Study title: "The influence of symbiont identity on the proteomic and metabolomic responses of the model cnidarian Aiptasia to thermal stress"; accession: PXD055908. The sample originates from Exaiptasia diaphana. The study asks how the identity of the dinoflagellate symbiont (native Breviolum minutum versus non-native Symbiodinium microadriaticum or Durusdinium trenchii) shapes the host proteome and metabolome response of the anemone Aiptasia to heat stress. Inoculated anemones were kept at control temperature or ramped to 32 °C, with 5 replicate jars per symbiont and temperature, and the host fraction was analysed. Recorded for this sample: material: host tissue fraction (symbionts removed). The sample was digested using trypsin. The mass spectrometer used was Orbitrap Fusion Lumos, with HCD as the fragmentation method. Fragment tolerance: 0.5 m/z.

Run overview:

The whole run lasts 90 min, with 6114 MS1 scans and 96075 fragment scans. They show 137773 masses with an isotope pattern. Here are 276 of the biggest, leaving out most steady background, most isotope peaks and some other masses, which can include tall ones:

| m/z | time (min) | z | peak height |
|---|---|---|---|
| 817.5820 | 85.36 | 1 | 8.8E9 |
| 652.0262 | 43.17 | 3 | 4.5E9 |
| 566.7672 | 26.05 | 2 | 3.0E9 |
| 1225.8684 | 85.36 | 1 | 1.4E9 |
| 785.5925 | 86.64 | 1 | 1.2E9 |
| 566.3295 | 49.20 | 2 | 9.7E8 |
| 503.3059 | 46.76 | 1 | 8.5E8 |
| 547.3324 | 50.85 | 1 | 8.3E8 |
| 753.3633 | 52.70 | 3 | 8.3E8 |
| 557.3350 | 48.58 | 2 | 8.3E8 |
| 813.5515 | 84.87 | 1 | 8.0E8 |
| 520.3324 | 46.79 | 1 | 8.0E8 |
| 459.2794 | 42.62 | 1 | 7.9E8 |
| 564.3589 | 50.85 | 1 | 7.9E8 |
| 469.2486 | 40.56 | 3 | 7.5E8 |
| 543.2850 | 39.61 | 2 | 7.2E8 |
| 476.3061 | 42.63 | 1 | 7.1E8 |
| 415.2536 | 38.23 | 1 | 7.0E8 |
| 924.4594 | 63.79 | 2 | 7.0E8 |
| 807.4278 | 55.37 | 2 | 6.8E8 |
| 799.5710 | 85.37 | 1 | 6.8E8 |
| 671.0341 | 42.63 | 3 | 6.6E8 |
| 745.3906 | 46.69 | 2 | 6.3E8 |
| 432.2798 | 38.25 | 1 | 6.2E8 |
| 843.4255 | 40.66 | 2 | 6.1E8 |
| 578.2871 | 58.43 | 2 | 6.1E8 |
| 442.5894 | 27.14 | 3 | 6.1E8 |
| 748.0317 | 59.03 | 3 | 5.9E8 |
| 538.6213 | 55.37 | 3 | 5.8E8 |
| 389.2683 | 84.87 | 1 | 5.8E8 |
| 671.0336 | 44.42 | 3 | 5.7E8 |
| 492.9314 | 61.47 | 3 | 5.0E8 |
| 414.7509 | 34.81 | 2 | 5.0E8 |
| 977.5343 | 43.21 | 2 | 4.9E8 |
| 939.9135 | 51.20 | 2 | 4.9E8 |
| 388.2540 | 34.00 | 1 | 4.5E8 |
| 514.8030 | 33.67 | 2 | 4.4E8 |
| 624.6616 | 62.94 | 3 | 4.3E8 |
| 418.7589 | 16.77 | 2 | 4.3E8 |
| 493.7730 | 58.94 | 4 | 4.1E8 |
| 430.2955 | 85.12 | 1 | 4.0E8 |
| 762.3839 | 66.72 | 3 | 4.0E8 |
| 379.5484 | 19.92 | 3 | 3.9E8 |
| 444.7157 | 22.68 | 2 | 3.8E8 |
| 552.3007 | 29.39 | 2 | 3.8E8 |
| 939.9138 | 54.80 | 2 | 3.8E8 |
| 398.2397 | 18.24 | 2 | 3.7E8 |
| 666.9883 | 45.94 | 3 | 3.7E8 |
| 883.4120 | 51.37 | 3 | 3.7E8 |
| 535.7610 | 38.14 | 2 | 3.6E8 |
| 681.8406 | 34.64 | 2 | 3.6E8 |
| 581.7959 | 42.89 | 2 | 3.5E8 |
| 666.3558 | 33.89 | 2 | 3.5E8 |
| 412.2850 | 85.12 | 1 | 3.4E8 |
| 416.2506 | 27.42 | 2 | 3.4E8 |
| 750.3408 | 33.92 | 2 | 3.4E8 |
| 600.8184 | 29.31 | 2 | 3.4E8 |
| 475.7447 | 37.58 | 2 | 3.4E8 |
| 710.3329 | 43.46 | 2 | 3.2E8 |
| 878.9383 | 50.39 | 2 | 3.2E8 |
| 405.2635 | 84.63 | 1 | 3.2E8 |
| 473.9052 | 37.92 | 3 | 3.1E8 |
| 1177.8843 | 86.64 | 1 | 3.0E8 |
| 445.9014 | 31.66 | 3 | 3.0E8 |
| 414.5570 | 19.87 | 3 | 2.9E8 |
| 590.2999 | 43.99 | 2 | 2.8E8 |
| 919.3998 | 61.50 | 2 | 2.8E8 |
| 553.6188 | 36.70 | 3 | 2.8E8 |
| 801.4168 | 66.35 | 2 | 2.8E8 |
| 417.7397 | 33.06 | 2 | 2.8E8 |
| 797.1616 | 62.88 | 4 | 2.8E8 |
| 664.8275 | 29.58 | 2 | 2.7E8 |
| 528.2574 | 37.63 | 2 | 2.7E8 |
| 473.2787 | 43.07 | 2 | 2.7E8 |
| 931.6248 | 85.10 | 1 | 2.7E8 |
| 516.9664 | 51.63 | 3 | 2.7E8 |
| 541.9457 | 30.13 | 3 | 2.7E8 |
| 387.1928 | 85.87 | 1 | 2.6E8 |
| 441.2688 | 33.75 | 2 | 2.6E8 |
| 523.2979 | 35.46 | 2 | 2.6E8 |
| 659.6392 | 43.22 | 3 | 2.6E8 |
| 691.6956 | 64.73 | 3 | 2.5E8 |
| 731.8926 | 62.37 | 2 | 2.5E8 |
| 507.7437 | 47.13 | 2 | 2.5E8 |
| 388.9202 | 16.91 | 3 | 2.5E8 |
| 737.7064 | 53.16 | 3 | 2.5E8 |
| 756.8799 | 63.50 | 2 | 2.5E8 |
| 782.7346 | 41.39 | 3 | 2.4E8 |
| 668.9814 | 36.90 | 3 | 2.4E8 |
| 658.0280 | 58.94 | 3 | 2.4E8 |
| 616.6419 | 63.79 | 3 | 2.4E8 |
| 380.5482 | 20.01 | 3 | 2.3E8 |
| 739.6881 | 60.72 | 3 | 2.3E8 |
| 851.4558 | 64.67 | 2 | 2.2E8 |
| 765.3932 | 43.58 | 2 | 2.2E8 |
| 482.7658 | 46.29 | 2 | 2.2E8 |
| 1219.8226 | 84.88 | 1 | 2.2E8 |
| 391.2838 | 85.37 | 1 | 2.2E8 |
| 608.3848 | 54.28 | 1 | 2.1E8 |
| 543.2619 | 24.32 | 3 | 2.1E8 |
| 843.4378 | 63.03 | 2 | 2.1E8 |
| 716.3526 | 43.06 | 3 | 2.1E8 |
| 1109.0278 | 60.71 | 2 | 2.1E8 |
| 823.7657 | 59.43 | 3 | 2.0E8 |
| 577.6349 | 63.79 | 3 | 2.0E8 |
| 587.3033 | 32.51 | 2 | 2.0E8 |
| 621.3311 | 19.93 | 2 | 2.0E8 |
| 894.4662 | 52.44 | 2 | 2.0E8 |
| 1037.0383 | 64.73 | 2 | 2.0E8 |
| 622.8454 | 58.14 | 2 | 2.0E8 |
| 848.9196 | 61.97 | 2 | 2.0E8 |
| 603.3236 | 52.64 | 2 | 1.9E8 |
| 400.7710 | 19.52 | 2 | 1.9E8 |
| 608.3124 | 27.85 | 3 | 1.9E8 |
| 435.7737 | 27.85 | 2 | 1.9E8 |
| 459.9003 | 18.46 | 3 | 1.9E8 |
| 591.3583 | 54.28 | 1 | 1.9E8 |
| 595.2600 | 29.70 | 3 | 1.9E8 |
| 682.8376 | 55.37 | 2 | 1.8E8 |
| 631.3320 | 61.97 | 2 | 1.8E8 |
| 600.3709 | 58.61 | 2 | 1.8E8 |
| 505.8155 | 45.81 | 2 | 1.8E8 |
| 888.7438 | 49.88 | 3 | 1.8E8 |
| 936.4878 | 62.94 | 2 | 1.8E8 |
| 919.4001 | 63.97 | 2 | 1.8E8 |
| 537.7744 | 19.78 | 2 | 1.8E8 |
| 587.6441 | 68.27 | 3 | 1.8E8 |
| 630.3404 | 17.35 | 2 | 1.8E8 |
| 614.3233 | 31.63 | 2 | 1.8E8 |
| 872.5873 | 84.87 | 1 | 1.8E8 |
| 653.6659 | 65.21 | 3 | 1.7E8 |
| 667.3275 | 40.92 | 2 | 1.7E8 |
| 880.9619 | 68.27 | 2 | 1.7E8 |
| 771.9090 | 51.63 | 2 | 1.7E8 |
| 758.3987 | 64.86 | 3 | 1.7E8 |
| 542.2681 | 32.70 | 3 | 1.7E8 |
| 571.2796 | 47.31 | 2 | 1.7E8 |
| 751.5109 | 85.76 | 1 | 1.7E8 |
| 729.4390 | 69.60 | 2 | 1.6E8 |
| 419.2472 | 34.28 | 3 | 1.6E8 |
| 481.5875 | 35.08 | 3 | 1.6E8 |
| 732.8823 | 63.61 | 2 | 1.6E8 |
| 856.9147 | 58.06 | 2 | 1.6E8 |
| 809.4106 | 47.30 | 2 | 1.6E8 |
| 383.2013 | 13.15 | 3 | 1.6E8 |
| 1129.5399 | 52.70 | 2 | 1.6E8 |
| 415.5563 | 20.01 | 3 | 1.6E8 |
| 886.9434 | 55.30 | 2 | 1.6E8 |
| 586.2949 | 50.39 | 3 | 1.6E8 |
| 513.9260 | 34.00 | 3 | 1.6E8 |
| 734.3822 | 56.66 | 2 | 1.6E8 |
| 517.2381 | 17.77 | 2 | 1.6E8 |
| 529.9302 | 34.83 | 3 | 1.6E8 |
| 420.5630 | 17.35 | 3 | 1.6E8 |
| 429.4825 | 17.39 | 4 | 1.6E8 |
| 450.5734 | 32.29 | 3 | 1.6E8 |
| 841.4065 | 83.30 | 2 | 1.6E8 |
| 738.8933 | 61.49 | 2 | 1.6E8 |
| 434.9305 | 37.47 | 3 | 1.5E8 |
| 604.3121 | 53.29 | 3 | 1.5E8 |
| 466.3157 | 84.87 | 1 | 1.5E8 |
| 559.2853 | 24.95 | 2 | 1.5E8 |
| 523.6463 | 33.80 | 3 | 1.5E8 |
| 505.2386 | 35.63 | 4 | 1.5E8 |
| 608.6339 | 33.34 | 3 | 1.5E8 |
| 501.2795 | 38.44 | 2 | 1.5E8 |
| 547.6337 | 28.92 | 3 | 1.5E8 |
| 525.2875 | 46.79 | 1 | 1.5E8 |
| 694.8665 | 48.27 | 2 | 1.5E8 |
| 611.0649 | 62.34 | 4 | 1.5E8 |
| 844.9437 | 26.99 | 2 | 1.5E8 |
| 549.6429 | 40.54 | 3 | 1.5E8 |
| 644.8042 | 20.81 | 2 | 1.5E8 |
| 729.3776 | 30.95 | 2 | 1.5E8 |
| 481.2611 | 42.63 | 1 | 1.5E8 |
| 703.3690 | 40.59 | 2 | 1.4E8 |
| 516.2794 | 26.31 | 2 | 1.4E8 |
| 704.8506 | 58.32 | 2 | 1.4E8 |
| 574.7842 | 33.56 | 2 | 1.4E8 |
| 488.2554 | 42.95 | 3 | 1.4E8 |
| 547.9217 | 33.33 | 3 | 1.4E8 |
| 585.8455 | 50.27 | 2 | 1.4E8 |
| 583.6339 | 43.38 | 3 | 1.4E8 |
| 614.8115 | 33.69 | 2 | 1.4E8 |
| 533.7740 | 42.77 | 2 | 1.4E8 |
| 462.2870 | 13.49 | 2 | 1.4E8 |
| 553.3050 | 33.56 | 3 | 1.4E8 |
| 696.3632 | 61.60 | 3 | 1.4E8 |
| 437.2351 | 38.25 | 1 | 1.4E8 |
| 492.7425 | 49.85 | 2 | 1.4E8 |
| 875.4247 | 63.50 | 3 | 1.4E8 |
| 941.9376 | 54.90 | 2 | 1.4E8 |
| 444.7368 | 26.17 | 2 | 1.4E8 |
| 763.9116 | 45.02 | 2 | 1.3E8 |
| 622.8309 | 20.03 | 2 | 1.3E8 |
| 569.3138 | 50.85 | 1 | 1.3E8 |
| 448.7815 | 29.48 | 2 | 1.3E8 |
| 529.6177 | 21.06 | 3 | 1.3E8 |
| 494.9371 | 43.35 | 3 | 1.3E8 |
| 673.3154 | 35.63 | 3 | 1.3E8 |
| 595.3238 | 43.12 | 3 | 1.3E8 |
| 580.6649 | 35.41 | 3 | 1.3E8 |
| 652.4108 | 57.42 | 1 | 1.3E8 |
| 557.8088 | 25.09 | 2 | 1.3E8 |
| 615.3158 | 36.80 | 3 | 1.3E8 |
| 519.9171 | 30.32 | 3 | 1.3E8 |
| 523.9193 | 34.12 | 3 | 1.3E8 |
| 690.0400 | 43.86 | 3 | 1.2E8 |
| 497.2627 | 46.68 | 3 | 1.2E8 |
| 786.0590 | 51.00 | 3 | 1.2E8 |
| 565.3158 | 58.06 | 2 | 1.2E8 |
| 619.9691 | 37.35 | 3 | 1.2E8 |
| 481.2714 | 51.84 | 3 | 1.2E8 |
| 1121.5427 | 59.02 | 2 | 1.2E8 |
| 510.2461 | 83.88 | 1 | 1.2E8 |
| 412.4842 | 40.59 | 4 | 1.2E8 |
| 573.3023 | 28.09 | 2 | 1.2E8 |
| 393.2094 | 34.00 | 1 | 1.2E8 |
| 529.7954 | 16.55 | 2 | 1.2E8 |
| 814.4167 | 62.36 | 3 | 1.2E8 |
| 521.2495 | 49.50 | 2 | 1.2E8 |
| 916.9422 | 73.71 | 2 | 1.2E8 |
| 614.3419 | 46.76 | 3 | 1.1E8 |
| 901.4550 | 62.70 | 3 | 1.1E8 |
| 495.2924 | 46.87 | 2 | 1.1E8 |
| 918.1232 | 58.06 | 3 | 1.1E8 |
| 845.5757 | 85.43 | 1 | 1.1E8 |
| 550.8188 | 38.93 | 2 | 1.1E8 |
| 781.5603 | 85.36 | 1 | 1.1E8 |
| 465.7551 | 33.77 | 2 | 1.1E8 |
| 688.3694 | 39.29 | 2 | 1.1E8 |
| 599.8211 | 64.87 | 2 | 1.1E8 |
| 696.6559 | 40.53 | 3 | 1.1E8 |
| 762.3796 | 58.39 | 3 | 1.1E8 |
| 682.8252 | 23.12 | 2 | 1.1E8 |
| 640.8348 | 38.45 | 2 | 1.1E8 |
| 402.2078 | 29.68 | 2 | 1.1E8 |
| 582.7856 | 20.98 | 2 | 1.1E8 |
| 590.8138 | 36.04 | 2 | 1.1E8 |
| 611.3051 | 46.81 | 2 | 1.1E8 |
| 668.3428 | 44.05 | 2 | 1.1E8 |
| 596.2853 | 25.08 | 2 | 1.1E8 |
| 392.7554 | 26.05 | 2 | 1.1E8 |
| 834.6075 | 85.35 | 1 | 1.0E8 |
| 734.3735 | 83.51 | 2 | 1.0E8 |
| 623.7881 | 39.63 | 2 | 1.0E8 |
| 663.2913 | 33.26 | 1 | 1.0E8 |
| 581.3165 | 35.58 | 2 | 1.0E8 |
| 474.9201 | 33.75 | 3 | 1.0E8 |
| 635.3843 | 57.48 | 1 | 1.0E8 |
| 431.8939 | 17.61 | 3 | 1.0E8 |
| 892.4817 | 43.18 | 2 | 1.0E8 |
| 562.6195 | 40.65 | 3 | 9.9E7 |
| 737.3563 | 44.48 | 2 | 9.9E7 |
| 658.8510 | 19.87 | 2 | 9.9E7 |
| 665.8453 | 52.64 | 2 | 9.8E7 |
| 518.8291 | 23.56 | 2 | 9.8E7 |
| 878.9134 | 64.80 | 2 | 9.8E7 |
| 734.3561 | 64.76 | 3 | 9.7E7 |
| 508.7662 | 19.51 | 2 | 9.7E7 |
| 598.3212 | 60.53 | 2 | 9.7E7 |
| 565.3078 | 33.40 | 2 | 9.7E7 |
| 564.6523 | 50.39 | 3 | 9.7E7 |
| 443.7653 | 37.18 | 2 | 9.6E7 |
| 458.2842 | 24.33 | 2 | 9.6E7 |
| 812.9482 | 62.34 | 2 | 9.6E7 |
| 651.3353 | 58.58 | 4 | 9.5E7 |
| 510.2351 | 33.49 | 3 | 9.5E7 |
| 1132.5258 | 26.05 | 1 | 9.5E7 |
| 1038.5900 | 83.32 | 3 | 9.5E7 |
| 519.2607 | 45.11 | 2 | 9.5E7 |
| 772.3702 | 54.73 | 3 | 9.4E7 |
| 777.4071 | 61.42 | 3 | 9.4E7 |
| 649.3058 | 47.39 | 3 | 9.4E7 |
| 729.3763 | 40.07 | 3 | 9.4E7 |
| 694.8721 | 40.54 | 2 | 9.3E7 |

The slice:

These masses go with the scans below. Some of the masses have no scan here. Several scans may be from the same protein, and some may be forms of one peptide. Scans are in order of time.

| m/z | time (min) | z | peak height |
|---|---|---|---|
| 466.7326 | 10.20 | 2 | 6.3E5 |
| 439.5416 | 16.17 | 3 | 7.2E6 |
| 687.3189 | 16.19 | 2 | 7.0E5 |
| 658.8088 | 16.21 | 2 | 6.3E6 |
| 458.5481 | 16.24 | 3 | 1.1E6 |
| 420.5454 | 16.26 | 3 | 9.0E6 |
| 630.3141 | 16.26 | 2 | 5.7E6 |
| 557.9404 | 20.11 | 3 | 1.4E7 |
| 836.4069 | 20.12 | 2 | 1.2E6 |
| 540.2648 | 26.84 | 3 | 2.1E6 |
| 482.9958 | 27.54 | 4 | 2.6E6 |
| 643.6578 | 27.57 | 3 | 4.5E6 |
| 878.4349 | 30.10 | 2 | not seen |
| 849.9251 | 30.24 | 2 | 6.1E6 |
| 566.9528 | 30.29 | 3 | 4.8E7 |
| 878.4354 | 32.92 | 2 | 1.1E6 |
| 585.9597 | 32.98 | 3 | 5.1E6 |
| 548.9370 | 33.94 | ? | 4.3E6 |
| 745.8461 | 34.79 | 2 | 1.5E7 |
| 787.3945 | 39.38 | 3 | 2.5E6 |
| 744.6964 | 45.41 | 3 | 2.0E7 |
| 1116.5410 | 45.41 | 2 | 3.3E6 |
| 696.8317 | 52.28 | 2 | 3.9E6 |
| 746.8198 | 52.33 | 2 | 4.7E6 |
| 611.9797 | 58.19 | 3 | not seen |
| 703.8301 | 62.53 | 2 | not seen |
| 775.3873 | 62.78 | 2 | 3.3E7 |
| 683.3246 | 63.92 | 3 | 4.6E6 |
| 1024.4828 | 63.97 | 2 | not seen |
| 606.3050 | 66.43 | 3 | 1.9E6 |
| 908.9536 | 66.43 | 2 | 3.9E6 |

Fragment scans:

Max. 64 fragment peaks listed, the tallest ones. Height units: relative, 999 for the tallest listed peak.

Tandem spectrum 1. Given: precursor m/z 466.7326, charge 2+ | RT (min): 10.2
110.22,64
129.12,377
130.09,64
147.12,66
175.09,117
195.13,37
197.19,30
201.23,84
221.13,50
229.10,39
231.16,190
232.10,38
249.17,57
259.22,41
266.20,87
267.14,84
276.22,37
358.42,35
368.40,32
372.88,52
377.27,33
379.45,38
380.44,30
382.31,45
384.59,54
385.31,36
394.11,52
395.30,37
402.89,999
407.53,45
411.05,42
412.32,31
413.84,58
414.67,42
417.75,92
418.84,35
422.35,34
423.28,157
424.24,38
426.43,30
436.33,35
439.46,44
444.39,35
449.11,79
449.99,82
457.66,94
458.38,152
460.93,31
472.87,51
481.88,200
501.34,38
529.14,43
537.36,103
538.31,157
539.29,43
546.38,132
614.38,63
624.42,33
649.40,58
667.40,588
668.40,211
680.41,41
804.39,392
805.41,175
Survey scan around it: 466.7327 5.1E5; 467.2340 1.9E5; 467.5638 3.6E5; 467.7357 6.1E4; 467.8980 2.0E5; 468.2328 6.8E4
Annotation: {"y1": 175.09, "y2": 276.22, "y3": 423.28, "y4": 538.31, "y5": 667.40, "y6": 804.39, "y6++": 402.89, "b2": 266.20, "y2-NH3": 259.22, "y5-H2O": 649.40, "b2-NH3": 249.17, "b3-H2O": 377.27, "p-H2O++": 457.66, "imm H": 110.22, "y3 iso1": 424.24, "y4 iso1": 539.29, "y5 iso1": 668.40, "y6 iso1": 805.41}
Best match: KHEDFTR, 99%

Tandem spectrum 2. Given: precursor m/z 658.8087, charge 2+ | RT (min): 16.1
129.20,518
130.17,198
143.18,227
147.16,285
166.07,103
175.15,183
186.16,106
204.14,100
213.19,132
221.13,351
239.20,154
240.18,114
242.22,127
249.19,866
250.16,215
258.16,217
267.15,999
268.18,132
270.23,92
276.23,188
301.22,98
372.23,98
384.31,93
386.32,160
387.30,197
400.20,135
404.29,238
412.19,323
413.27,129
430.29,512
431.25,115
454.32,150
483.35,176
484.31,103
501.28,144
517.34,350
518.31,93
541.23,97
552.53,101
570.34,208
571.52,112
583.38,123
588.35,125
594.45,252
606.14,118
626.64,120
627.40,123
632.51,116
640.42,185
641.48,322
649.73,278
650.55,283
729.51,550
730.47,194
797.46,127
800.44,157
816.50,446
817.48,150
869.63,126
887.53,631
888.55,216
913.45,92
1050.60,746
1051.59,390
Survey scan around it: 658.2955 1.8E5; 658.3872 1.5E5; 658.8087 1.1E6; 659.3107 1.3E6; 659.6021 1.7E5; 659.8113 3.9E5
Annotation: {"y1": 147.16, "y2": 276.23, "y3": 404.29, "y4": 517.34, "y5": 632.51, "y6": 729.51, "y7": 816.50, "y8": 887.53, "y9": 1050.60, "y10++": 594.45, "b2": 267.15, "b3": 430.29, "b4": 501.28, "b5": 588.35, "b7": 800.44, "b8": 913.45, "y1-H2O": 129.20, "y3-H2O": 386.32, "y3-NH3": 387.30, "b2-H2O": 249.19, "b3-H2O": 412.19, "b4-H2O": 483.35, "b5-H2O": 570.34, "a2": 239.20, "p-H2O++": 649.73, "b3 iso1": 431.25, "y4 iso1": 518.31, "y6 iso1": 730.47, "y7 iso1": 817.48, "y8 iso1": 888.55, "y9 iso1": 1051.59}
Best match: EHYASPDIQEK, 99%

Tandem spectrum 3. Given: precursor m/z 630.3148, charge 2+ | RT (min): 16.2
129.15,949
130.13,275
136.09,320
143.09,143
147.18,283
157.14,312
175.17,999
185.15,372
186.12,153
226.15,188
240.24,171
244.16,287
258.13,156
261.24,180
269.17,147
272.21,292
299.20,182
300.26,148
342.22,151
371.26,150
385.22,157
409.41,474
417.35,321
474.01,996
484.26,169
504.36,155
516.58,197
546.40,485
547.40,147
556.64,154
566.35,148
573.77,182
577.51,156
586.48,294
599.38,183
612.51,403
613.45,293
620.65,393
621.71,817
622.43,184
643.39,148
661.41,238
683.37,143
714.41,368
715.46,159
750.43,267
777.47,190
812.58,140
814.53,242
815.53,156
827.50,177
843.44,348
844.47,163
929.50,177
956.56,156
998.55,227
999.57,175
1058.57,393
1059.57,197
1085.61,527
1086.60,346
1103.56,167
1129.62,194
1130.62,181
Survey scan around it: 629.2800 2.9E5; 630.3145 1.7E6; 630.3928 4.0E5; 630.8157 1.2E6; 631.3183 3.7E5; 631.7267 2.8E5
Annotation: {"y1": 175.17, "y3": 417.35, "y4": 546.40, "y5": 661.41, "y6++": 409.41, "y7++": 474.01, "b2": 185.15, "b5": 599.38, "b6": 714.41, "b7": 843.44, "b8": 956.56, "b9": 1085.61, "y5-H2O": 643.39, "y7-NH3": 929.50, "y8-NH3": 1058.57, "a2 or y1-H2O": 157.14, "p-H2O++": 621.71, "y4 iso1": 547.40, "b6 iso1": 715.46, "b7 iso1": 844.47, "y8-NH3 iso1": 1059.57, "b9 iso1": 1086.60}
Best match: LAEERDELER, 99%

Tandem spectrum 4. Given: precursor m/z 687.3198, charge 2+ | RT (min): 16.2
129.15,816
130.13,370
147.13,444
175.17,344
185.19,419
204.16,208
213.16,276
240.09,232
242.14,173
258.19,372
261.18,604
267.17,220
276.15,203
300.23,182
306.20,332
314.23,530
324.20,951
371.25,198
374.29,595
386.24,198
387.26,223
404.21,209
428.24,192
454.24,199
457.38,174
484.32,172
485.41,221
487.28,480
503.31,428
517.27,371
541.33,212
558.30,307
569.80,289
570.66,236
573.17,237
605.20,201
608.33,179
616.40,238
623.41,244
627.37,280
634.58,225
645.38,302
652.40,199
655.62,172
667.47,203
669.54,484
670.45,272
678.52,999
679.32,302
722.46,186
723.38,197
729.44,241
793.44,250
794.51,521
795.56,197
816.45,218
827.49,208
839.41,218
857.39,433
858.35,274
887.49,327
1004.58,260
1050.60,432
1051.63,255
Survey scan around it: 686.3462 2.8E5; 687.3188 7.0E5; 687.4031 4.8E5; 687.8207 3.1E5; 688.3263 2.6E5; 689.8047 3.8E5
Annotation: {"y1": 147.13, "y2": 276.15, "y3": 404.21, "y4": 517.27, "y6": 729.44, "y7": 816.45, "y8": 887.49, "y9": 1050.60, "b2": 324.20, "b3": 487.28, "b4": 558.30, "b5": 645.38, "b7": 857.39, "y1-H2O": 129.15, "y3-H2O": 386.24, "y3-NH3": 387.26, "b2-H2O": 306.20, "b5-H2O": 627.37, "b7-H2O": 839.41, "p-H2O++": 678.52, "b7 iso1": 858.35, "y9 iso1": 1051.63}
Best match: (cam)-EHYASPDIQEK, 40%; alternatively EH(cam)YASPDIQEK, 25%; alternatively E(cam)HYASPDIQEK, 10%; alternatively something else, 25%

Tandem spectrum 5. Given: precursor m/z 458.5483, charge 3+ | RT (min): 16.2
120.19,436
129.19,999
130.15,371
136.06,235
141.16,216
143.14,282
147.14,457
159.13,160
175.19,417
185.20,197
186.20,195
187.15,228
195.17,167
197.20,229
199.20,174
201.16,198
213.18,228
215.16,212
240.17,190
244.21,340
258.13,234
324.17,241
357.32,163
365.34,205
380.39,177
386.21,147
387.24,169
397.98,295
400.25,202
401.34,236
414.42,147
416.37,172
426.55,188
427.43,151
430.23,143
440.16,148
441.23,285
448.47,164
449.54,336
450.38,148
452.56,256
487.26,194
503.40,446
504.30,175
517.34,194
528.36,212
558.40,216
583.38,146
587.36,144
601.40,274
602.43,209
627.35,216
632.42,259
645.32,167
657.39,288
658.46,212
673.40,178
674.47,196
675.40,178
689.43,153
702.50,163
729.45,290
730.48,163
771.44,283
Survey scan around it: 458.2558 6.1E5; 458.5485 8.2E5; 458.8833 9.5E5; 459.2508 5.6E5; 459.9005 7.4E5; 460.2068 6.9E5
Relative to scan 2, this peptide measures about 57.02 Da heavier. Shared peaks include scan 2's y1, y4, y5 and y6. Moved by the same mass: that scan's b2 to 324.17, b3 to 487.26, b5 to 645.32.
Annotation: {"y1": 147.14, "y4": 517.34, "y5": 632.42, "y6": 729.45, "y6++": 365.34, "b1": 187.15, "b2": 324.17, "b3": 487.26, "b3++": 244.21, "b5": 645.32, "y1-H2O": 129.19, "y3-NH3": 387.24, "b5-H2O": 627.35, "a1": 159.13, "imm Y": 136.06, "y6 iso1": 730.48}
Best match: (cam)-EHYASPDIQEK, 80%; alternatively something else, 20%

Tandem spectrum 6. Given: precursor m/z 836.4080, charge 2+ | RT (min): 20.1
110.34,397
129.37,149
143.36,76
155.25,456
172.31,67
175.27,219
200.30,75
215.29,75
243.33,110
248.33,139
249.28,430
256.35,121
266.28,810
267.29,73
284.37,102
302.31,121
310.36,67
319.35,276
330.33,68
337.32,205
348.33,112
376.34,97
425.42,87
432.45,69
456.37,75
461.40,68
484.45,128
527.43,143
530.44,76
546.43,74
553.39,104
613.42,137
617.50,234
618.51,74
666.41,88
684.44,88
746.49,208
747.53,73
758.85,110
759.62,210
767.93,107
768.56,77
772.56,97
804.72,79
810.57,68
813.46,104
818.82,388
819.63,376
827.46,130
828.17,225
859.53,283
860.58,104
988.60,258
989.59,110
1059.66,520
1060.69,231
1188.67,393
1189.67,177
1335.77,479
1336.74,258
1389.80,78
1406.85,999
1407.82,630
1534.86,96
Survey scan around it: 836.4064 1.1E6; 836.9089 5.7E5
Annotation: {"y1": 175.27, "y3": 432.45, "y4": 546.43, "y5": 617.50, "y6": 746.49, "y7": 859.53, "y8": 988.60, "y9": 1059.66, "y9++": 530.44, "y10": 1188.67, "y11": 1335.77, "y12": 1406.85, "y13": 1534.86, "y13++": 767.93, "b2": 266.28, "b3": 337.32, "b4": 484.45, "b5": 613.42, "b6": 684.44, "b7": 813.46, "y12-NH3": 1389.80, "b2-H2O": 248.33, "b2-NH3": 249.28, "b3-H2O": 319.35, "b6-H2O": 666.41, "a4": 456.37, "p-H2O++": 827.46, "y5 iso1": 618.51, "y6 iso1": 747.53, "y7 iso1": 860.58, "y8 iso1": 989.59, "y9 iso1": 1060.69, "y10 iso1": 1189.67, "y11 iso1": 1336.74, "y12 iso1": 1407.82}
Best match: HQAFEAEIEANKER, 99%

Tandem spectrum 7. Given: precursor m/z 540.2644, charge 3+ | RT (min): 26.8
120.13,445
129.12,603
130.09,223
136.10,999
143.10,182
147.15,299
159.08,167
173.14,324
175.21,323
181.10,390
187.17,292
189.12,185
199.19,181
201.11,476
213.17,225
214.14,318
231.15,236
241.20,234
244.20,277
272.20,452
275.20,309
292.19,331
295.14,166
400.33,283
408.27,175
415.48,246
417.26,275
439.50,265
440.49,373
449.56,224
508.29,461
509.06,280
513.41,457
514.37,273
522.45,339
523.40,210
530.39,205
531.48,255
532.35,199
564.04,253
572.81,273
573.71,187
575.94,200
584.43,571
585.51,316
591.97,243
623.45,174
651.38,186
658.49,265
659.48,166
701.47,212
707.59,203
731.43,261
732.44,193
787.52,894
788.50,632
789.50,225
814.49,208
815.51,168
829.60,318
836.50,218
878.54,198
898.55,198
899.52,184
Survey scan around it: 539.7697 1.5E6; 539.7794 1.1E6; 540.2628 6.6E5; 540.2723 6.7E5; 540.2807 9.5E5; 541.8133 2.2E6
Annotation: {"y1": 147.15, "y2": 275.20, "y6": 701.47, "y8": 829.60, "y10++": 508.29, "y11++": 572.81, "y12++": 623.45, "y1-H2O": 129.12, "b2-H2O": 241.20, "a2": 231.15}
Best match: EEDTEGEGAEALIKK, 99%

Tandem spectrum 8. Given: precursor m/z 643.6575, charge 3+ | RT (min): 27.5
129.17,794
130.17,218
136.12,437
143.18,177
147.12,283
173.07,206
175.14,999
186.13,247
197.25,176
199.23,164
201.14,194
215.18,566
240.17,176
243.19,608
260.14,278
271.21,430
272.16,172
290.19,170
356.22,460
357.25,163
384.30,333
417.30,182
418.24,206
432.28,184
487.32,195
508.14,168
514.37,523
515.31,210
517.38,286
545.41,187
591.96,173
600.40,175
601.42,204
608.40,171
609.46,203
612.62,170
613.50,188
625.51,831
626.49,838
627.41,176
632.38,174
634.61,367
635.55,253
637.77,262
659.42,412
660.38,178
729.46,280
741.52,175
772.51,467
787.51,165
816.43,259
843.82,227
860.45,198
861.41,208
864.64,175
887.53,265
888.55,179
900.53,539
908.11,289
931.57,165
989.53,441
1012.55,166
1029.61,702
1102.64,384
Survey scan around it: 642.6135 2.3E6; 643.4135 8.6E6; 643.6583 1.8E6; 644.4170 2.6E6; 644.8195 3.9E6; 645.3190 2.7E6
Relative to scan 2, this peptide measures about 612.35 Da heavier. Recurring here: that scan's y1, y4, y5, y6, y7 and y8. Moved by the same mass, divided by the ion's charge: scan 2's y10++ to 900.53 (y15++ here).
Annotation: {"y1": 147.12, "y4": 517.38, "y5": 632.38, "y6": 729.46, "y7": 816.43, "y8": 887.53, "y13++": 787.51, "y15++": 900.53, "b2": 243.19, "b3": 356.22, "b5": 613.50, "y1-H2O": 129.17, "b7-H2O": 861.41, "b10-H2O++": 591.96, "a2": 215.18, "p-H2O+++": 637.77, "imm Y": 136.12, "b3 iso1": 357.25, "y8 iso1": 888.55}
Best match: ELLEKEHYASPDIQEK, 99%

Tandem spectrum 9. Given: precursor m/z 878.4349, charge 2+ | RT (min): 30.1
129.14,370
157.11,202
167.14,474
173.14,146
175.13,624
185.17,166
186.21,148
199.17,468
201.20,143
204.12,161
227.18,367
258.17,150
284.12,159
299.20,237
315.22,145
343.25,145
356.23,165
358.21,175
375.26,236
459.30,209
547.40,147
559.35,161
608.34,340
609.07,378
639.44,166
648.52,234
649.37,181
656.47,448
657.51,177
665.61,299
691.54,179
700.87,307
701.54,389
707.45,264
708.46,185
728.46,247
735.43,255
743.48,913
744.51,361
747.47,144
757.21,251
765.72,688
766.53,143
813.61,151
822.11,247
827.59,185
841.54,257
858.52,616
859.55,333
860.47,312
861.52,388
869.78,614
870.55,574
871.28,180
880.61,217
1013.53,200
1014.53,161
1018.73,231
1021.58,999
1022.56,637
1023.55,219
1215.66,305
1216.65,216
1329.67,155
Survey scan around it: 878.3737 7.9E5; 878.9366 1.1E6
Annotation: {"y1": 175.13, "y3": 375.26, "y5": 559.35, "y6": 656.47, "y7": 743.48, "y8": 858.52, "y9": 1021.58, "y10": 1215.66, "y10++": 608.34, "y11": 1329.67, "y11++": 665.61, "y12++": 700.87, "y13++": 765.72, "y14++": 822.11, "b2": 227.18, "b3": 356.23, "b6": 735.43, "b8": 1013.53, "b12++": 691.54, "y1-H2O": 157.11, "y3-NH3": 358.21, "y6-NH3": 639.44, "a2": 199.17, "a6": 707.45, "p-H2O++": 869.78, "y6 iso1": 657.51, "y7 iso1": 744.51, "y8 iso1": 859.55, "b8 iso1": 1014.53, "y9 iso1": 1022.56, "y10 iso1": 1216.65}
Best match: LIEANH(cam)YDSPAIAER, 90%

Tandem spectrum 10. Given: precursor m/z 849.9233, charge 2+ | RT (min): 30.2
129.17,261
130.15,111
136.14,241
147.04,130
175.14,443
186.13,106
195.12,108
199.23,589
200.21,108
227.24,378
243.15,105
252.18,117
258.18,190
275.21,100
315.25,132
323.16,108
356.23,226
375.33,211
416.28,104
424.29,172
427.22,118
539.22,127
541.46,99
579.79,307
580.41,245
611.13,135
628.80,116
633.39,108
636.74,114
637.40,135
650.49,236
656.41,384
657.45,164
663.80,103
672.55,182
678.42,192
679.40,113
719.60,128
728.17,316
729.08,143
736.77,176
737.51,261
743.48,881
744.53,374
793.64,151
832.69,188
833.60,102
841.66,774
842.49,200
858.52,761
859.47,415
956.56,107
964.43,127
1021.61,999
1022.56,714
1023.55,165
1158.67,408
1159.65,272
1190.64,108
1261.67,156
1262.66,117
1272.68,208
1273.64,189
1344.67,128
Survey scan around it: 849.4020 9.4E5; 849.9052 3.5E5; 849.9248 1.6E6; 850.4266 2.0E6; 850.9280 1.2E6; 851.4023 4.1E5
Compared with scan 9, this peptide measures about 57.02 Da lighter. Shared peaks include scan 9's b2, b3, y1, y3, y6, y7, y8 and y9. Shifted by that mass, divided by the ion's charge: scan 9's b6 to 678.42, b8 to 956.56, y10 to 1158.67, y10++ to 579.79, y11 to 1272.68.
Annotation: {"y1": 175.14, "y3": 375.33, "y6": 656.41, "y7": 743.48, "y8": 858.52, "y9": 1021.61, "y10": 1158.67, "y10++": 579.79, "y11": 1272.68, "y12++": 672.55, "y14++": 793.64, "b2": 227.24, "b3": 356.23, "b4": 427.22, "b5": 541.46, "b6": 678.42, "b8": 956.56, "a2": 199.23, "a6": 650.49, "imm Y": 136.14, "y6 iso1": 657.45, "y7 iso1": 744.53, "y8 iso1": 859.47, "y9 iso1": 1022.56, "y10 iso1": 1159.65, "y11 iso1": 1273.64}
Best match: LIEANHYDSPAIAER, 99%

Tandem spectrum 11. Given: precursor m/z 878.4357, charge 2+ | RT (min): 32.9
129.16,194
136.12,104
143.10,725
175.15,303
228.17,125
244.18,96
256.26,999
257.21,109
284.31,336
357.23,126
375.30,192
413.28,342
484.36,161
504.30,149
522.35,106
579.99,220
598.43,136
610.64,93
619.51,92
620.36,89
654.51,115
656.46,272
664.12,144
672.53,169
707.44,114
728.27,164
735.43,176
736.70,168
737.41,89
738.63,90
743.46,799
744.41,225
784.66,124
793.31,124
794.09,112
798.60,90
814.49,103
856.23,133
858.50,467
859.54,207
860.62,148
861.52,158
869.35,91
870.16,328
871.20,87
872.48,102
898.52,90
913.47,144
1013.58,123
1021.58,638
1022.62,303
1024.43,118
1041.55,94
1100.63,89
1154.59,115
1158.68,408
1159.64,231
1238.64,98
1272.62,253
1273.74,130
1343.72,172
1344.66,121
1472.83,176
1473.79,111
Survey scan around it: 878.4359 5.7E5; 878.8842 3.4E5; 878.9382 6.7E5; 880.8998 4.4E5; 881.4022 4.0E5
The same precursor as scan 9, but 3 min later. A modification may sit on another residue here, which would move the fragments between the two sites. Recurring here: that scan's b6, b8, y1, y3, y6, y7, y8 and y9.
Annotation: {"y1": 175.15, "y3": 375.30, "y6": 656.46, "y7": 743.46, "y8": 858.50, "y9": 1021.58, "y10": 1158.68, "y10++": 579.99, "y11": 1272.62, "y12": 1343.72, "y12++": 672.53, "y13": 1472.83, "b2": 284.31, "b3": 413.28, "b4": 484.36, "b5": 598.43, "b6": 735.43, "b7": 898.52, "b8": 1013.58, "b9": 1100.63, "y3-H2O": 357.23, "a1": 143.10, "a2": 256.26, "a6": 707.44, "p-H2O++": 869.35, "imm Y": 136.12, "y7 iso1": 744.41, "y8 iso1": 859.54, "y9 iso1": 1022.62, "y10 iso1": 1159.64, "y11 iso1": 1273.74, "y12 iso1": 1344.66, "y13 iso1": 1473.79}
Best match: (cam)-LIEANHYDSPAIAER, 85%; alternatively something else, 15%

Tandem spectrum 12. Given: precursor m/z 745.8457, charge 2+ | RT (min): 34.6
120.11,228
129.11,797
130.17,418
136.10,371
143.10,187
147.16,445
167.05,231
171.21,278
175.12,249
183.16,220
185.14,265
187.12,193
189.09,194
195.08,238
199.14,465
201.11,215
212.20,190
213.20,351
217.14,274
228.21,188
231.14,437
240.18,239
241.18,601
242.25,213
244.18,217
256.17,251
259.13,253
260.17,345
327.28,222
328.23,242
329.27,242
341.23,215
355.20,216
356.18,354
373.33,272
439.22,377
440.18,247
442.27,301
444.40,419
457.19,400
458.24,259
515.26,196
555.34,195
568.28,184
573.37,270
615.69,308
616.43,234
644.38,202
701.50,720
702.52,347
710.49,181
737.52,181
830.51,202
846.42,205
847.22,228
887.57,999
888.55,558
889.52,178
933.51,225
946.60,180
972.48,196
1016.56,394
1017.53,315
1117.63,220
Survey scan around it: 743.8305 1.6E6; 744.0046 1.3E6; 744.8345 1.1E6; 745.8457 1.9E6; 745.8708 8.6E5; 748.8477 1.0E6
Compared with scan 7, this peptide measures about 128.09 Da lighter. Recurring here: scan 7's y1. Moved by the same mass: that scan's y6 to 573.37 (y5 here), y8 to 701.50 (y7 here).
Annotation: {"y1": 147.16, "y2": 260.17, "y3": 373.33, "y4": 444.40, "y5": 573.37, "y6": 644.38, "y7": 701.50, "y8": 830.51, "y9": 887.57, "y10": 1016.56, "y11": 1117.63, "b2": 259.13, "b8": 847.22, "y1-H2O": 129.11, "b2-H2O": 241.18, "b3-H2O": 356.18, "b4-H2O": 457.19, "a2": 231.14, "y7 iso1": 702.52, "y9 iso1": 888.55, "y10 iso1": 1017.53}
Best match: EEDTEGEGAEALIK, 99%

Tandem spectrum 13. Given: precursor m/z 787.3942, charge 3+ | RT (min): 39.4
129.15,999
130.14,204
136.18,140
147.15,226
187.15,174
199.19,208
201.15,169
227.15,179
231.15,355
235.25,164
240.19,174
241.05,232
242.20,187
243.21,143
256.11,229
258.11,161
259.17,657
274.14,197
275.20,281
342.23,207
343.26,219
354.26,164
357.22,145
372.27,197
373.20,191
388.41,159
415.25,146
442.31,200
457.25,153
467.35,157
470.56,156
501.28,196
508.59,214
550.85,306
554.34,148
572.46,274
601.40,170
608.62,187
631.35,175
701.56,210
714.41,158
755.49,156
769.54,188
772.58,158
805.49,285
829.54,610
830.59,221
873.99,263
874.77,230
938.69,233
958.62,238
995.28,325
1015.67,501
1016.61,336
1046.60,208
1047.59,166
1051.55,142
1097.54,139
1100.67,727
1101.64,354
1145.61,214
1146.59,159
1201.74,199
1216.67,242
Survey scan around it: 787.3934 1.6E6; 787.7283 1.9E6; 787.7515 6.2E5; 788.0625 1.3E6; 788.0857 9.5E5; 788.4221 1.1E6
Relative to scan 7, the neutral mass is about 741.39 Da heavier. The peaks in common include scan 7's y1, y2, y6, y8 and y10++.
Annotation: {"y1": 147.15, "y2": 275.20, "y3": 388.41, "y5": 572.46, "y6": 701.56, "y7": 772.58, "y8": 829.54, "y9": 958.62, "y10": 1015.67, "y10++": 508.59, "y16++": 873.99, "y17++": 938.69, "y18++": 995.28, "y19++": 1051.55, "b2": 259.17, "b3": 372.27, "b10": 1216.67, "y1-H2O": 129.15, "y7-NH3": 755.49, "b2-H2O": 241.05, "b3-H2O": 354.26, "b4-H2O": 467.35, "b9-H2O": 1097.54, "a2": 231.15, "a6": 714.41, "y10 iso1": 1016.61}
Best match: EEIIEKEEDTEGEGAEALIKK, 99%

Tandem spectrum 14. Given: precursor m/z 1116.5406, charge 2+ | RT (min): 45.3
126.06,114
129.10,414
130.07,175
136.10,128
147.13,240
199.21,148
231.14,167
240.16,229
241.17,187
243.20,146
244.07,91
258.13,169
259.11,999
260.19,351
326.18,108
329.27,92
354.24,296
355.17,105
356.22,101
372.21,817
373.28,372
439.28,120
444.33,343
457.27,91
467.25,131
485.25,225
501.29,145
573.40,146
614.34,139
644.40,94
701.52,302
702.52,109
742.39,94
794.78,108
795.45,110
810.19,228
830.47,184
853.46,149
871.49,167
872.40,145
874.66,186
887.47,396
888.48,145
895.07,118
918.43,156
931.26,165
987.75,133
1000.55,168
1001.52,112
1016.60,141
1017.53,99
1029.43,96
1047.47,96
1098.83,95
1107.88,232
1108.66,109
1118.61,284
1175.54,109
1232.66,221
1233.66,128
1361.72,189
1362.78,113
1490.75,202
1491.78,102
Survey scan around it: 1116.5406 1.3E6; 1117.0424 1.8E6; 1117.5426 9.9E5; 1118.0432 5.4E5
Against scan 13, the neutral mass is about 128.09 Da lighter. Recurring here: scan 13's b2, b3 and y1. Moved by the same mass: that scan's y5 to 444.33 (y4 here), y6 to 573.40 (y5 here), y7 to 644.40 (y6 here), y8 to 701.52 (y7 here), y9 to 830.47 (y8 here).
Annotation: {"y1": 147.13, "y4": 444.33, "y5": 573.40, "y6": 644.40, "y7": 701.52, "y8": 830.47, "y9": 887.47, "y10": 1016.60, "y12": 1232.66, "y13": 1361.72, "y14": 1490.75, "y15++": 810.19, "y16++": 874.66, "y17++": 931.26, "y18++": 987.75, "b2": 259.11, "b3": 372.21, "b4": 485.25, "b5": 614.34, "b6": 742.39, "b7": 871.49, "b8": 1000.55, "b16++": 895.07, "y1-H2O": 129.10, "y2-NH3": 243.20, "b3-H2O": 354.24, "b4-H2O": 467.25, "b7-H2O": 853.46, "a2": 231.14, "a4": 457.27, "b3-H2O iso1": 355.17, "y7 iso1": 702.52, "y9 iso1": 888.48, "b8 iso1": 1001.52, "y10 iso1": 1017.53, "y12 iso1": 1233.66, "y13 iso1": 1362.78, "y14 iso1": 1491.78}
Best match: EEIIEKEEDTEGEGAEALIK, 99%

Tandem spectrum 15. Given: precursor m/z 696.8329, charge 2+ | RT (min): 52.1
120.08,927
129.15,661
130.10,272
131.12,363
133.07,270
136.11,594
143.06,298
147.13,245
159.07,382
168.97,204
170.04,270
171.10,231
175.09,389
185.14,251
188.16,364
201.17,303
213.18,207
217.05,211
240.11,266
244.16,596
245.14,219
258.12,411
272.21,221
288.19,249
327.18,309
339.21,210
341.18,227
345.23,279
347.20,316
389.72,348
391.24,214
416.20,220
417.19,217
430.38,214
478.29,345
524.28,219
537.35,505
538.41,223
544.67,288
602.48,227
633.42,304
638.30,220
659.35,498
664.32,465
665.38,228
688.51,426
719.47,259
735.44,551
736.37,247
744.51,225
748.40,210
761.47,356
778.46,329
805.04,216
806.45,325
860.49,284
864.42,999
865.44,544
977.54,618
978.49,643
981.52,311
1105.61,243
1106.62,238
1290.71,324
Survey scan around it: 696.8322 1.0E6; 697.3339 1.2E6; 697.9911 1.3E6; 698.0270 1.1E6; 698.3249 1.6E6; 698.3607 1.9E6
Annotation: {"y1": 175.09, "y3": 347.20, "y4": 478.29, "y5": 664.32, "y6": 735.44, "y7": 864.42, "y8": 977.54, "y9": 1105.61, "b3": 288.19, "b4": 416.20, "a2": 131.12, "y5 iso1": 665.38, "y6 iso1": 736.37, "y7 iso1": 865.44}
Best match: SAEQLEAWMATR, 99%

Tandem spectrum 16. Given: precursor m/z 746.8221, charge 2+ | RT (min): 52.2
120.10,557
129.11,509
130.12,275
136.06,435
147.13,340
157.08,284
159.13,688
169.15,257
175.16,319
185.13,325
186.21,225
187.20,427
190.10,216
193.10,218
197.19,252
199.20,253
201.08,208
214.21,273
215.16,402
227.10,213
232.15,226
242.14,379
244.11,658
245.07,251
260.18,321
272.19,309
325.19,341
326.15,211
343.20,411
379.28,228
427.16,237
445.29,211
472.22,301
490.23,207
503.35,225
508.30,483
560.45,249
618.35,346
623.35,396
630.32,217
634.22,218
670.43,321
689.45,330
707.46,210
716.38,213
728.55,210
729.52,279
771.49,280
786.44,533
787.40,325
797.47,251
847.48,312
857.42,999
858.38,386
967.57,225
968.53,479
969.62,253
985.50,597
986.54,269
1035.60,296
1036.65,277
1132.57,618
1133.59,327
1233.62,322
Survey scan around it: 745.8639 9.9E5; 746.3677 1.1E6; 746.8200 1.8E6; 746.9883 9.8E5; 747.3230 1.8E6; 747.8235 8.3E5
Annotation: {"y1": 175.16, "y3": 379.28, "y5": 623.35, "y6": 786.44, "y7": 857.42, "y8": 985.50, "y9": 1132.57, "y10": 1233.62, "b2": 260.18, "b6": 707.46, "y1-H2O": 157.08, "y2-H2O": 214.21, "b2-H2O": 242.14, "b3-H2O": 343.20, "b4-H2O": 490.23, "b5-H2O": 618.35, "y2 or a2": 232.15, "y4 or b4": 508.30, "y8-H2O or b8-H2O": 967.57, "imm F": 120.10, "imm Y": 136.06, "y6 iso1": 787.40, "y7 iso1": 858.38, "y8 iso1": 986.54, "y9 iso1": 1133.59}
Best match: (cam)-DSTFQAYDEFGR, 65%; alternatively D(cam)STFQAYDEFGR, 5%; alternatively something else, 30%

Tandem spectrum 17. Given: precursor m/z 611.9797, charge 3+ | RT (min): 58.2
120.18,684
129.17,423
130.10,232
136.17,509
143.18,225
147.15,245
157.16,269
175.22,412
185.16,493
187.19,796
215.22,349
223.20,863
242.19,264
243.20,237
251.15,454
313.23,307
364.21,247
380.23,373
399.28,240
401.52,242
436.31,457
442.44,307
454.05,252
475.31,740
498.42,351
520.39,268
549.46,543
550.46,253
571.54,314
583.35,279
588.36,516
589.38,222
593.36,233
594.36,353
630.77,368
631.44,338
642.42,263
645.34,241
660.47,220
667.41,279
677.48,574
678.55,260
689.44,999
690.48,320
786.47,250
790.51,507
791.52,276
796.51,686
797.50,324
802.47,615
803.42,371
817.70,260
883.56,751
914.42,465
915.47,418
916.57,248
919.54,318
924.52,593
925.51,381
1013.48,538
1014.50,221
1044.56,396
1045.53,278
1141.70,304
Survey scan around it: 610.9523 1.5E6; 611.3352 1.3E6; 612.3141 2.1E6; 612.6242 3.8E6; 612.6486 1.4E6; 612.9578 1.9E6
Annotation: {"y1": 175.22, "y3": 436.31, "y4": 549.46, "y5": 677.48, "y6": 790.51, "y7": 919.54, "b2++": 143.18, "b5": 642.42, "b6": 802.47, "b8": 1044.56, "y1-H2O": 157.16, "y5-NH3": 660.47, "imm F": 120.18, "y4 iso1": 550.46, "y5 iso1": 678.55, "y6 iso1": 791.52, "b6 iso1": 803.42, "b8 iso1": 1045.53}
Best match: QRLDEC(cam)LELQLFNR, 99%

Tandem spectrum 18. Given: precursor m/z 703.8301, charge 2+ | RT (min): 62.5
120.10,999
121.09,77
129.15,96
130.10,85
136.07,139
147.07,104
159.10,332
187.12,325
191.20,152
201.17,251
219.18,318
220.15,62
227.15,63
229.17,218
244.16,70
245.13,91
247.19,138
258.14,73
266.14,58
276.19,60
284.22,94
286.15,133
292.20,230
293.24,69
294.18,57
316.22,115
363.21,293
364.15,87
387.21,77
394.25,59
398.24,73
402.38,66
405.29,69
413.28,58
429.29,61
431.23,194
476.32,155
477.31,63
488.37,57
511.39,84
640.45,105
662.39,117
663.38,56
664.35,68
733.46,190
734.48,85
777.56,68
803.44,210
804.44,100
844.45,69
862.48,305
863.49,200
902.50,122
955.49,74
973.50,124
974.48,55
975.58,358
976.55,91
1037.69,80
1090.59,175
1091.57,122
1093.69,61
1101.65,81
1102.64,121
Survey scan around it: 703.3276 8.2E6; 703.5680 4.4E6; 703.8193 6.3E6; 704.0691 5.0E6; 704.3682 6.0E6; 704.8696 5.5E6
Annotation: {"y1": 147.07, "y2": 276.19, "y3": 363.21, "y4": 476.32, "y5": 662.39, "y6": 733.46, "y7": 862.48, "y8": 975.58, "y8++": 488.37, "y9": 1090.59, "b2": 187.12, "b3": 316.22, "b4": 431.23, "y1-H2O": 129.15, "y2-H2O": 258.14, "y7-H2O": 844.45, "b4-H2O": 413.28, "y3 iso1": 364.15, "y4 iso1": 477.31, "y5 iso1": 663.38, "y6 iso1": 734.48, "y7 iso1": 863.49, "y8 iso1": 976.55, "y9 iso1": 1091.57}
Best match: DAEDIEAWISEK as its M+1 isotope, 99%

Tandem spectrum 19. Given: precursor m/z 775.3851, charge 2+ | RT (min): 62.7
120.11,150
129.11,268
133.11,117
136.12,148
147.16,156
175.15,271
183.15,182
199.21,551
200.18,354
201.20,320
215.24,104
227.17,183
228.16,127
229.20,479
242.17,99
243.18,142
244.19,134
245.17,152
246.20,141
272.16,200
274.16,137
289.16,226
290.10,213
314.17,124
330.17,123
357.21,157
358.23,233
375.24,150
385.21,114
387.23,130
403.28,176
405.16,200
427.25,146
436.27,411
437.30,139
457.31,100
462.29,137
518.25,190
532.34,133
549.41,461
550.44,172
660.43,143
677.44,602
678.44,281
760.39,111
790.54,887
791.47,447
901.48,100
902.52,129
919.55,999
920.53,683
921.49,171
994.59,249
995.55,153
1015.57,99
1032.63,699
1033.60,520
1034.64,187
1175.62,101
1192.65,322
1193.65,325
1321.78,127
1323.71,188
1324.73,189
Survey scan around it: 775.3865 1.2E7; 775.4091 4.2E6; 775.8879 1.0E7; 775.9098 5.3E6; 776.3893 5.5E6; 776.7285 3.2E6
Relative to scan 17, the neutral mass is about 284.16 Da lighter. Recurring here: that scan's y1, y3, y4, y5, y6 and y7. Moved by the same mass: that scan's b5 to 358.23 (b3 here), b6 to 518.25 (b4 here), b8 to 760.39 (b6 here).
Annotation: {"y1": 175.15, "y2": 289.16, "y3": 436.27, "y4": 549.41, "y5": 677.44, "y6": 790.54, "y7": 919.55, "y8": 1032.63, "y9": 1192.65, "y10": 1321.78, "b2": 229.20, "b3": 358.23, "b4": 518.25, "b6": 760.39, "y2-NH3": 272.16, "y4-NH3": 532.34, "y5-NH3": 660.43, "y7-NH3": 902.52, "y8-NH3": 1015.57, "y9-NH3": 1175.62, "a3": 330.17, "imm F": 120.11, "y3 iso1": 437.30, "y4 iso1": 550.44, "y5 iso1": 678.44, "y6 iso1": 791.47, "y7 iso1": 920.53, "y8 iso1": 1033.60}
Best match: LDEC(cam)LELQLFNR, 99%

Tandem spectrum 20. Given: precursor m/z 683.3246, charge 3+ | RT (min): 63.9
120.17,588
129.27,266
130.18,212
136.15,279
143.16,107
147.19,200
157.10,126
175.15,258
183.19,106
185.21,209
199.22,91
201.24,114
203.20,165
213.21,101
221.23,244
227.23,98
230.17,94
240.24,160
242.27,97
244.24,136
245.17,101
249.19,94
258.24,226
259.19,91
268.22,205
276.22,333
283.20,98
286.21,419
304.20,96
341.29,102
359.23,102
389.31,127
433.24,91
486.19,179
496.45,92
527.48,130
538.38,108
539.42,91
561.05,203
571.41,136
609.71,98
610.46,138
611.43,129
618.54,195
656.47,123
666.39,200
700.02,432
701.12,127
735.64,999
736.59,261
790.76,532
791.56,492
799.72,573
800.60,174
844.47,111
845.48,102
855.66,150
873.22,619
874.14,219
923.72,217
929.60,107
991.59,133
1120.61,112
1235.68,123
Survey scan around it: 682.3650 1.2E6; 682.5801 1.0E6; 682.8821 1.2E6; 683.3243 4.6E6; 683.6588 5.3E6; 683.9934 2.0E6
Annotation: {"y1": 147.19, "y2": 276.22, "y3": 389.31, "y7": 844.47, "y8": 991.59, "y8++": 496.45, "y9": 1120.61, "y9++": 561.05, "y10": 1235.68, "y10++": 618.54, "y11++": 700.02, "y12++": 735.64, "y13++": 799.72, "y14++": 873.22, "y15++": 923.72, "b2": 203.20, "b3": 304.20, "y2-H2O": 258.24, "b3-H2O": 286.21, "b4-H2O": 433.24, "a2": 175.15, "imm F": 120.17, "imm Y": 136.15}
Best match: DSTFQAYDEFGRELLEK, 99%

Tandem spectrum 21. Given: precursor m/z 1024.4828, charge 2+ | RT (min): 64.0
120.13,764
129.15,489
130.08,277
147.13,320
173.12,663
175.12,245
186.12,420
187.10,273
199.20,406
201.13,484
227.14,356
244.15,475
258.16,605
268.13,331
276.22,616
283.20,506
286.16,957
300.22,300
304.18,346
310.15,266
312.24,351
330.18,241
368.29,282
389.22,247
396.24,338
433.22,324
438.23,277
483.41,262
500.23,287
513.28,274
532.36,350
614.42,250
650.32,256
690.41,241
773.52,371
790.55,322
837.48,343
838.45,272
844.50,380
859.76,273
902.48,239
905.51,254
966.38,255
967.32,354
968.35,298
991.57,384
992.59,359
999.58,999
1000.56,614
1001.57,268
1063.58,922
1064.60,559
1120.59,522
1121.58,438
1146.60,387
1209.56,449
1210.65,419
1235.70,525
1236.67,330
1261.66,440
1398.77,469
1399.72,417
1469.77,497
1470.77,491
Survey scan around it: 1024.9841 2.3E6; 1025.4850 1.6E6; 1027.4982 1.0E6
The same neutral mass as scan 20, in a different charge state and at about the same time. The peaks in common include that scan's b3, y1, y3, y7, y8, y9 and y10.
Annotation: {"y1": 147.13, "y3": 389.22, "y7": 844.50, "y8": 991.57, "y9": 1120.59, "y10": 1235.70, "y11": 1398.77, "y12": 1469.77, "y16++": 967.32, "b3": 304.18, "b6": 650.32, "b11": 1261.66, "y1-H2O": 129.15, "y5-NH3": 614.42, "b3-H2O": 286.16, "b4-H2O": 433.22, "a2": 175.12, "y2 or a3": 276.22, "imm F": 120.13, "y9 iso1": 1121.58, "y10 iso1": 1236.67, "y11 iso1": 1399.72, "y12 iso1": 1470.77}
Best match: DSTFQAYDEFGRELLEK, 99%

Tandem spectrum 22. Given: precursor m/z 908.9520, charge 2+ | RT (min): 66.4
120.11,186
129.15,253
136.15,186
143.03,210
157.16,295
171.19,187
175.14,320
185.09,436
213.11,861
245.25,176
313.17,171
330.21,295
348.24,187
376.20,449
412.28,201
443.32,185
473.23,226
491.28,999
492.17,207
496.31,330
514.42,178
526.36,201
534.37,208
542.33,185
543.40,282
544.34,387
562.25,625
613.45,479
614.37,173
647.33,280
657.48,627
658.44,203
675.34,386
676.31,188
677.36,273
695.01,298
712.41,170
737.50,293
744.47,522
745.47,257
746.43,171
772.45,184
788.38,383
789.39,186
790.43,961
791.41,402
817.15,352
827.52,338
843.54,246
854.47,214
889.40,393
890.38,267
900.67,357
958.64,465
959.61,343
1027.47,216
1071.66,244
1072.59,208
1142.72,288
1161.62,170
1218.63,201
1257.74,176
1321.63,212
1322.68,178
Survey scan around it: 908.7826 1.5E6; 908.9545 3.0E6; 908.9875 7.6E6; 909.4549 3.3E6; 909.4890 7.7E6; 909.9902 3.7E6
Relative to scan 17, this peptide measures about 17.03 Da lighter. Shared peaks include that scan's y1, y5 and y6. Moved by the same mass: that scan's b8 to 1027.47.
Annotation: {"y1": 175.14, "y5": 677.36, "y6": 790.43, "y10": 1321.63, "b4": 496.31, "b8": 1027.47, "b8++": 514.42, "y1-H2O": 157.16, "y6-H2O": 772.45, "imm F": 120.11, "y6 iso1": 791.41, "y10 iso1": 1322.68}
Best match: (pyro)-QRLDEC(cam)LELQLFNR, 60%; alternatively RQQEAAAGNTLSVC(cam)SPK, 10%; alternatively something else, 30%

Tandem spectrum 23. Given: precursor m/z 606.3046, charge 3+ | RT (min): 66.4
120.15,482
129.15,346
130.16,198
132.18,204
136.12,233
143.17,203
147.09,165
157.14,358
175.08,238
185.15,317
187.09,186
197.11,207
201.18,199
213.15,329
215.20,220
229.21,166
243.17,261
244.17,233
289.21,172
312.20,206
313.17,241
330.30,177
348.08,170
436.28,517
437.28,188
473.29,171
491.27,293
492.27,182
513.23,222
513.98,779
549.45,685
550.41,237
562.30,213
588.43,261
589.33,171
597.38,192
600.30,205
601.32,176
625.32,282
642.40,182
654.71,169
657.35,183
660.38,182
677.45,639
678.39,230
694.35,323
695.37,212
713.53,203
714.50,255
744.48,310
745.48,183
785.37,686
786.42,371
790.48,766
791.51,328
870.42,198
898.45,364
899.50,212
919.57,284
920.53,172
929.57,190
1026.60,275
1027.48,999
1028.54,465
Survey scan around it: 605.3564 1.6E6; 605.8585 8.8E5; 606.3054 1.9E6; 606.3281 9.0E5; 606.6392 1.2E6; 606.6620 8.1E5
Relative to scan 17, this peptide measures about 17.03 Da lighter. Shared peaks include scan 17's y1, y3, y4, y5, y6 and y7. Shifted by that mass: that scan's b5 to 625.32, b6 to 785.37, b8 to 1027.48.
Annotation: {"y1": 175.08, "y2": 289.21, "y3": 436.28, "y4": 549.45, "y5": 677.45, "y6": 790.48, "y7": 919.57, "b5": 625.32, "b5++": 313.17, "b6": 785.37, "b7": 898.45, "b8": 1027.48, "y1-H2O": 157.14, "y5-NH3": 660.38, "p-H2O+++": 600.30, "imm F": 120.15, "y3 iso1": 437.28, "y4 iso1": 550.41, "y5 iso1": 678.39, "b6 iso1": 786.42, "y6 iso1": 791.51, "b7 iso1": 899.50, "y7 iso1": 920.53, "b8 iso1": 1028.54}
Best match: (pyro)-QRLDEC(cam)LELQLFNR, 99%

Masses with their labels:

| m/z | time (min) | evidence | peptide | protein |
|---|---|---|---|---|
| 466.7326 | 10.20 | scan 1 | KHEDFTR | Spectrin alpha chain (A0A913XIN2) |
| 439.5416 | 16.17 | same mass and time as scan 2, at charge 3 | EHYASPDIQEK | Spectrin alpha chain (A0A913XIN2) |
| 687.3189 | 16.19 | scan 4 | (cam)-EHYASPDIQEK (only a guess) | Spectrin alpha chain (A0A913XIN2), if the peptide is right |
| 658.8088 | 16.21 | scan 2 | EHYASPDIQEK | Spectrin alpha chain (A0A913XIN2) |
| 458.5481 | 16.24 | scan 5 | (cam)-EHYASPDIQEK (uncertain) | Spectrin alpha chain (A0A913XIN2), if the peptide is right |
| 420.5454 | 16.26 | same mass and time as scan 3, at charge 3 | LAEERDELER | Spectrin alpha chain (A0A913XIN2) |
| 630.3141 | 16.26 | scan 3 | LAEERDELER | Spectrin alpha chain (A0A913XIN2) |
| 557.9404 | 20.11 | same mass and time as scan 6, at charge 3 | HQAFEAEIEANKER | Spectrin alpha chain (A0A913XIN2) |
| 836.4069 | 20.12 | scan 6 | HQAFEAEIEANKER | Spectrin alpha chain (A0A913XIN2) |
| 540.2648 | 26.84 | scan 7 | EEDTEGEGAEALIKK | Spectrin alpha chain (A0A913XIN2) |
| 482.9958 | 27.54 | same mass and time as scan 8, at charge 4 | ELLEKEHYASPDIQEK | Spectrin alpha chain (A0A913XIN2) |
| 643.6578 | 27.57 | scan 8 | ELLEKEHYASPDIQEK | Spectrin alpha chain (A0A913XIN2) |
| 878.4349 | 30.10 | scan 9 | LIEANH(cam)YDSPAIAER | Spectrin alpha chain (A0A913XIN2) |
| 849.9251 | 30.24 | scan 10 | LIEANHYDSPAIAER | Spectrin alpha chain (A0A913XIN2) |
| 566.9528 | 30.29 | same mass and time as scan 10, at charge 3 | LIEANHYDSPAIAER | Spectrin alpha chain (A0A913XIN2) |
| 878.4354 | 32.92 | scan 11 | (cam)-LIEANHYDSPAIAER | Spectrin alpha chain (A0A913XIN2) |
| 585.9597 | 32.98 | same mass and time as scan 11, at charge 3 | (cam)-LIEANHYDSPAIAER | Spectrin alpha chain (A0A913XIN2) |
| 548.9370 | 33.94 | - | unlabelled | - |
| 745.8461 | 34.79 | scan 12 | EEDTEGEGAEALIK | Spectrin alpha chain (A0A913XIN2) |
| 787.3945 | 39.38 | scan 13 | EEIIEKEEDTEGEGAEALIKK | Spectrin alpha chain (A0A913XIN2) |
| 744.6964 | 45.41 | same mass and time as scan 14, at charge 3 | EEIIEKEEDTEGEGAEALIK | Spectrin alpha chain (A0A913XIN2) |
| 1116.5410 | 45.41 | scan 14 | EEIIEKEEDTEGEGAEALIK | Spectrin alpha chain (A0A913XIN2) |
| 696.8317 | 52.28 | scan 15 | SAEQLEAWMATR | Spectrin alpha chain (A0A913XIN2) |
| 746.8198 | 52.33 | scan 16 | (cam)-DSTFQAYDEFGR (uncertain) | Spectrin alpha chain (A0A913XIN2), if the peptide is right |
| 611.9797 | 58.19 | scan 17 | QRLDEC(cam)LELQLFNR | Spectrin alpha chain (A0A913XIN2) |
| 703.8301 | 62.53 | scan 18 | DAEDIEAWISEK as its M+1 isotope | Spectrin alpha chain (A0A913XIN2) |
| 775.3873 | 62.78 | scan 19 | LDEC(cam)LELQLFNR | Spectrin alpha chain (A0A913XIN2) |
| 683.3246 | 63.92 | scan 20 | DSTFQAYDEFGRELLEK | Spectrin alpha chain (A0A913XIN2) |
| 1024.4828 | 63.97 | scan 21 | DSTFQAYDEFGRELLEK | Spectrin alpha chain (A0A913XIN2) |
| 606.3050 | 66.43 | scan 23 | (pyro)-QRLDEC(cam)LELQLFNR | Spectrin alpha chain (A0A913XIN2) |
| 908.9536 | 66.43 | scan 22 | (pyro)-QRLDEC(cam)LELQLFNR (uncertain) | Spectrin alpha chain (A0A913XIN2), if the peptide is right |

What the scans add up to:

- Scans 1, 2, 3, 6, 7, 8, 9, 10, 11, 12, 13, 14, 15, 17, 18, 19, 20, 21 and 23: 15 peptides of Spectrin alpha chain (A0A913XIN2). These scans cover residues 1339-1366, 1370-1379, 1386-1438, 1457-1471, 1505-1516 and 1538-1551 of its 2413 residues. Scans 4, 5, 16 and 22 may belong here too.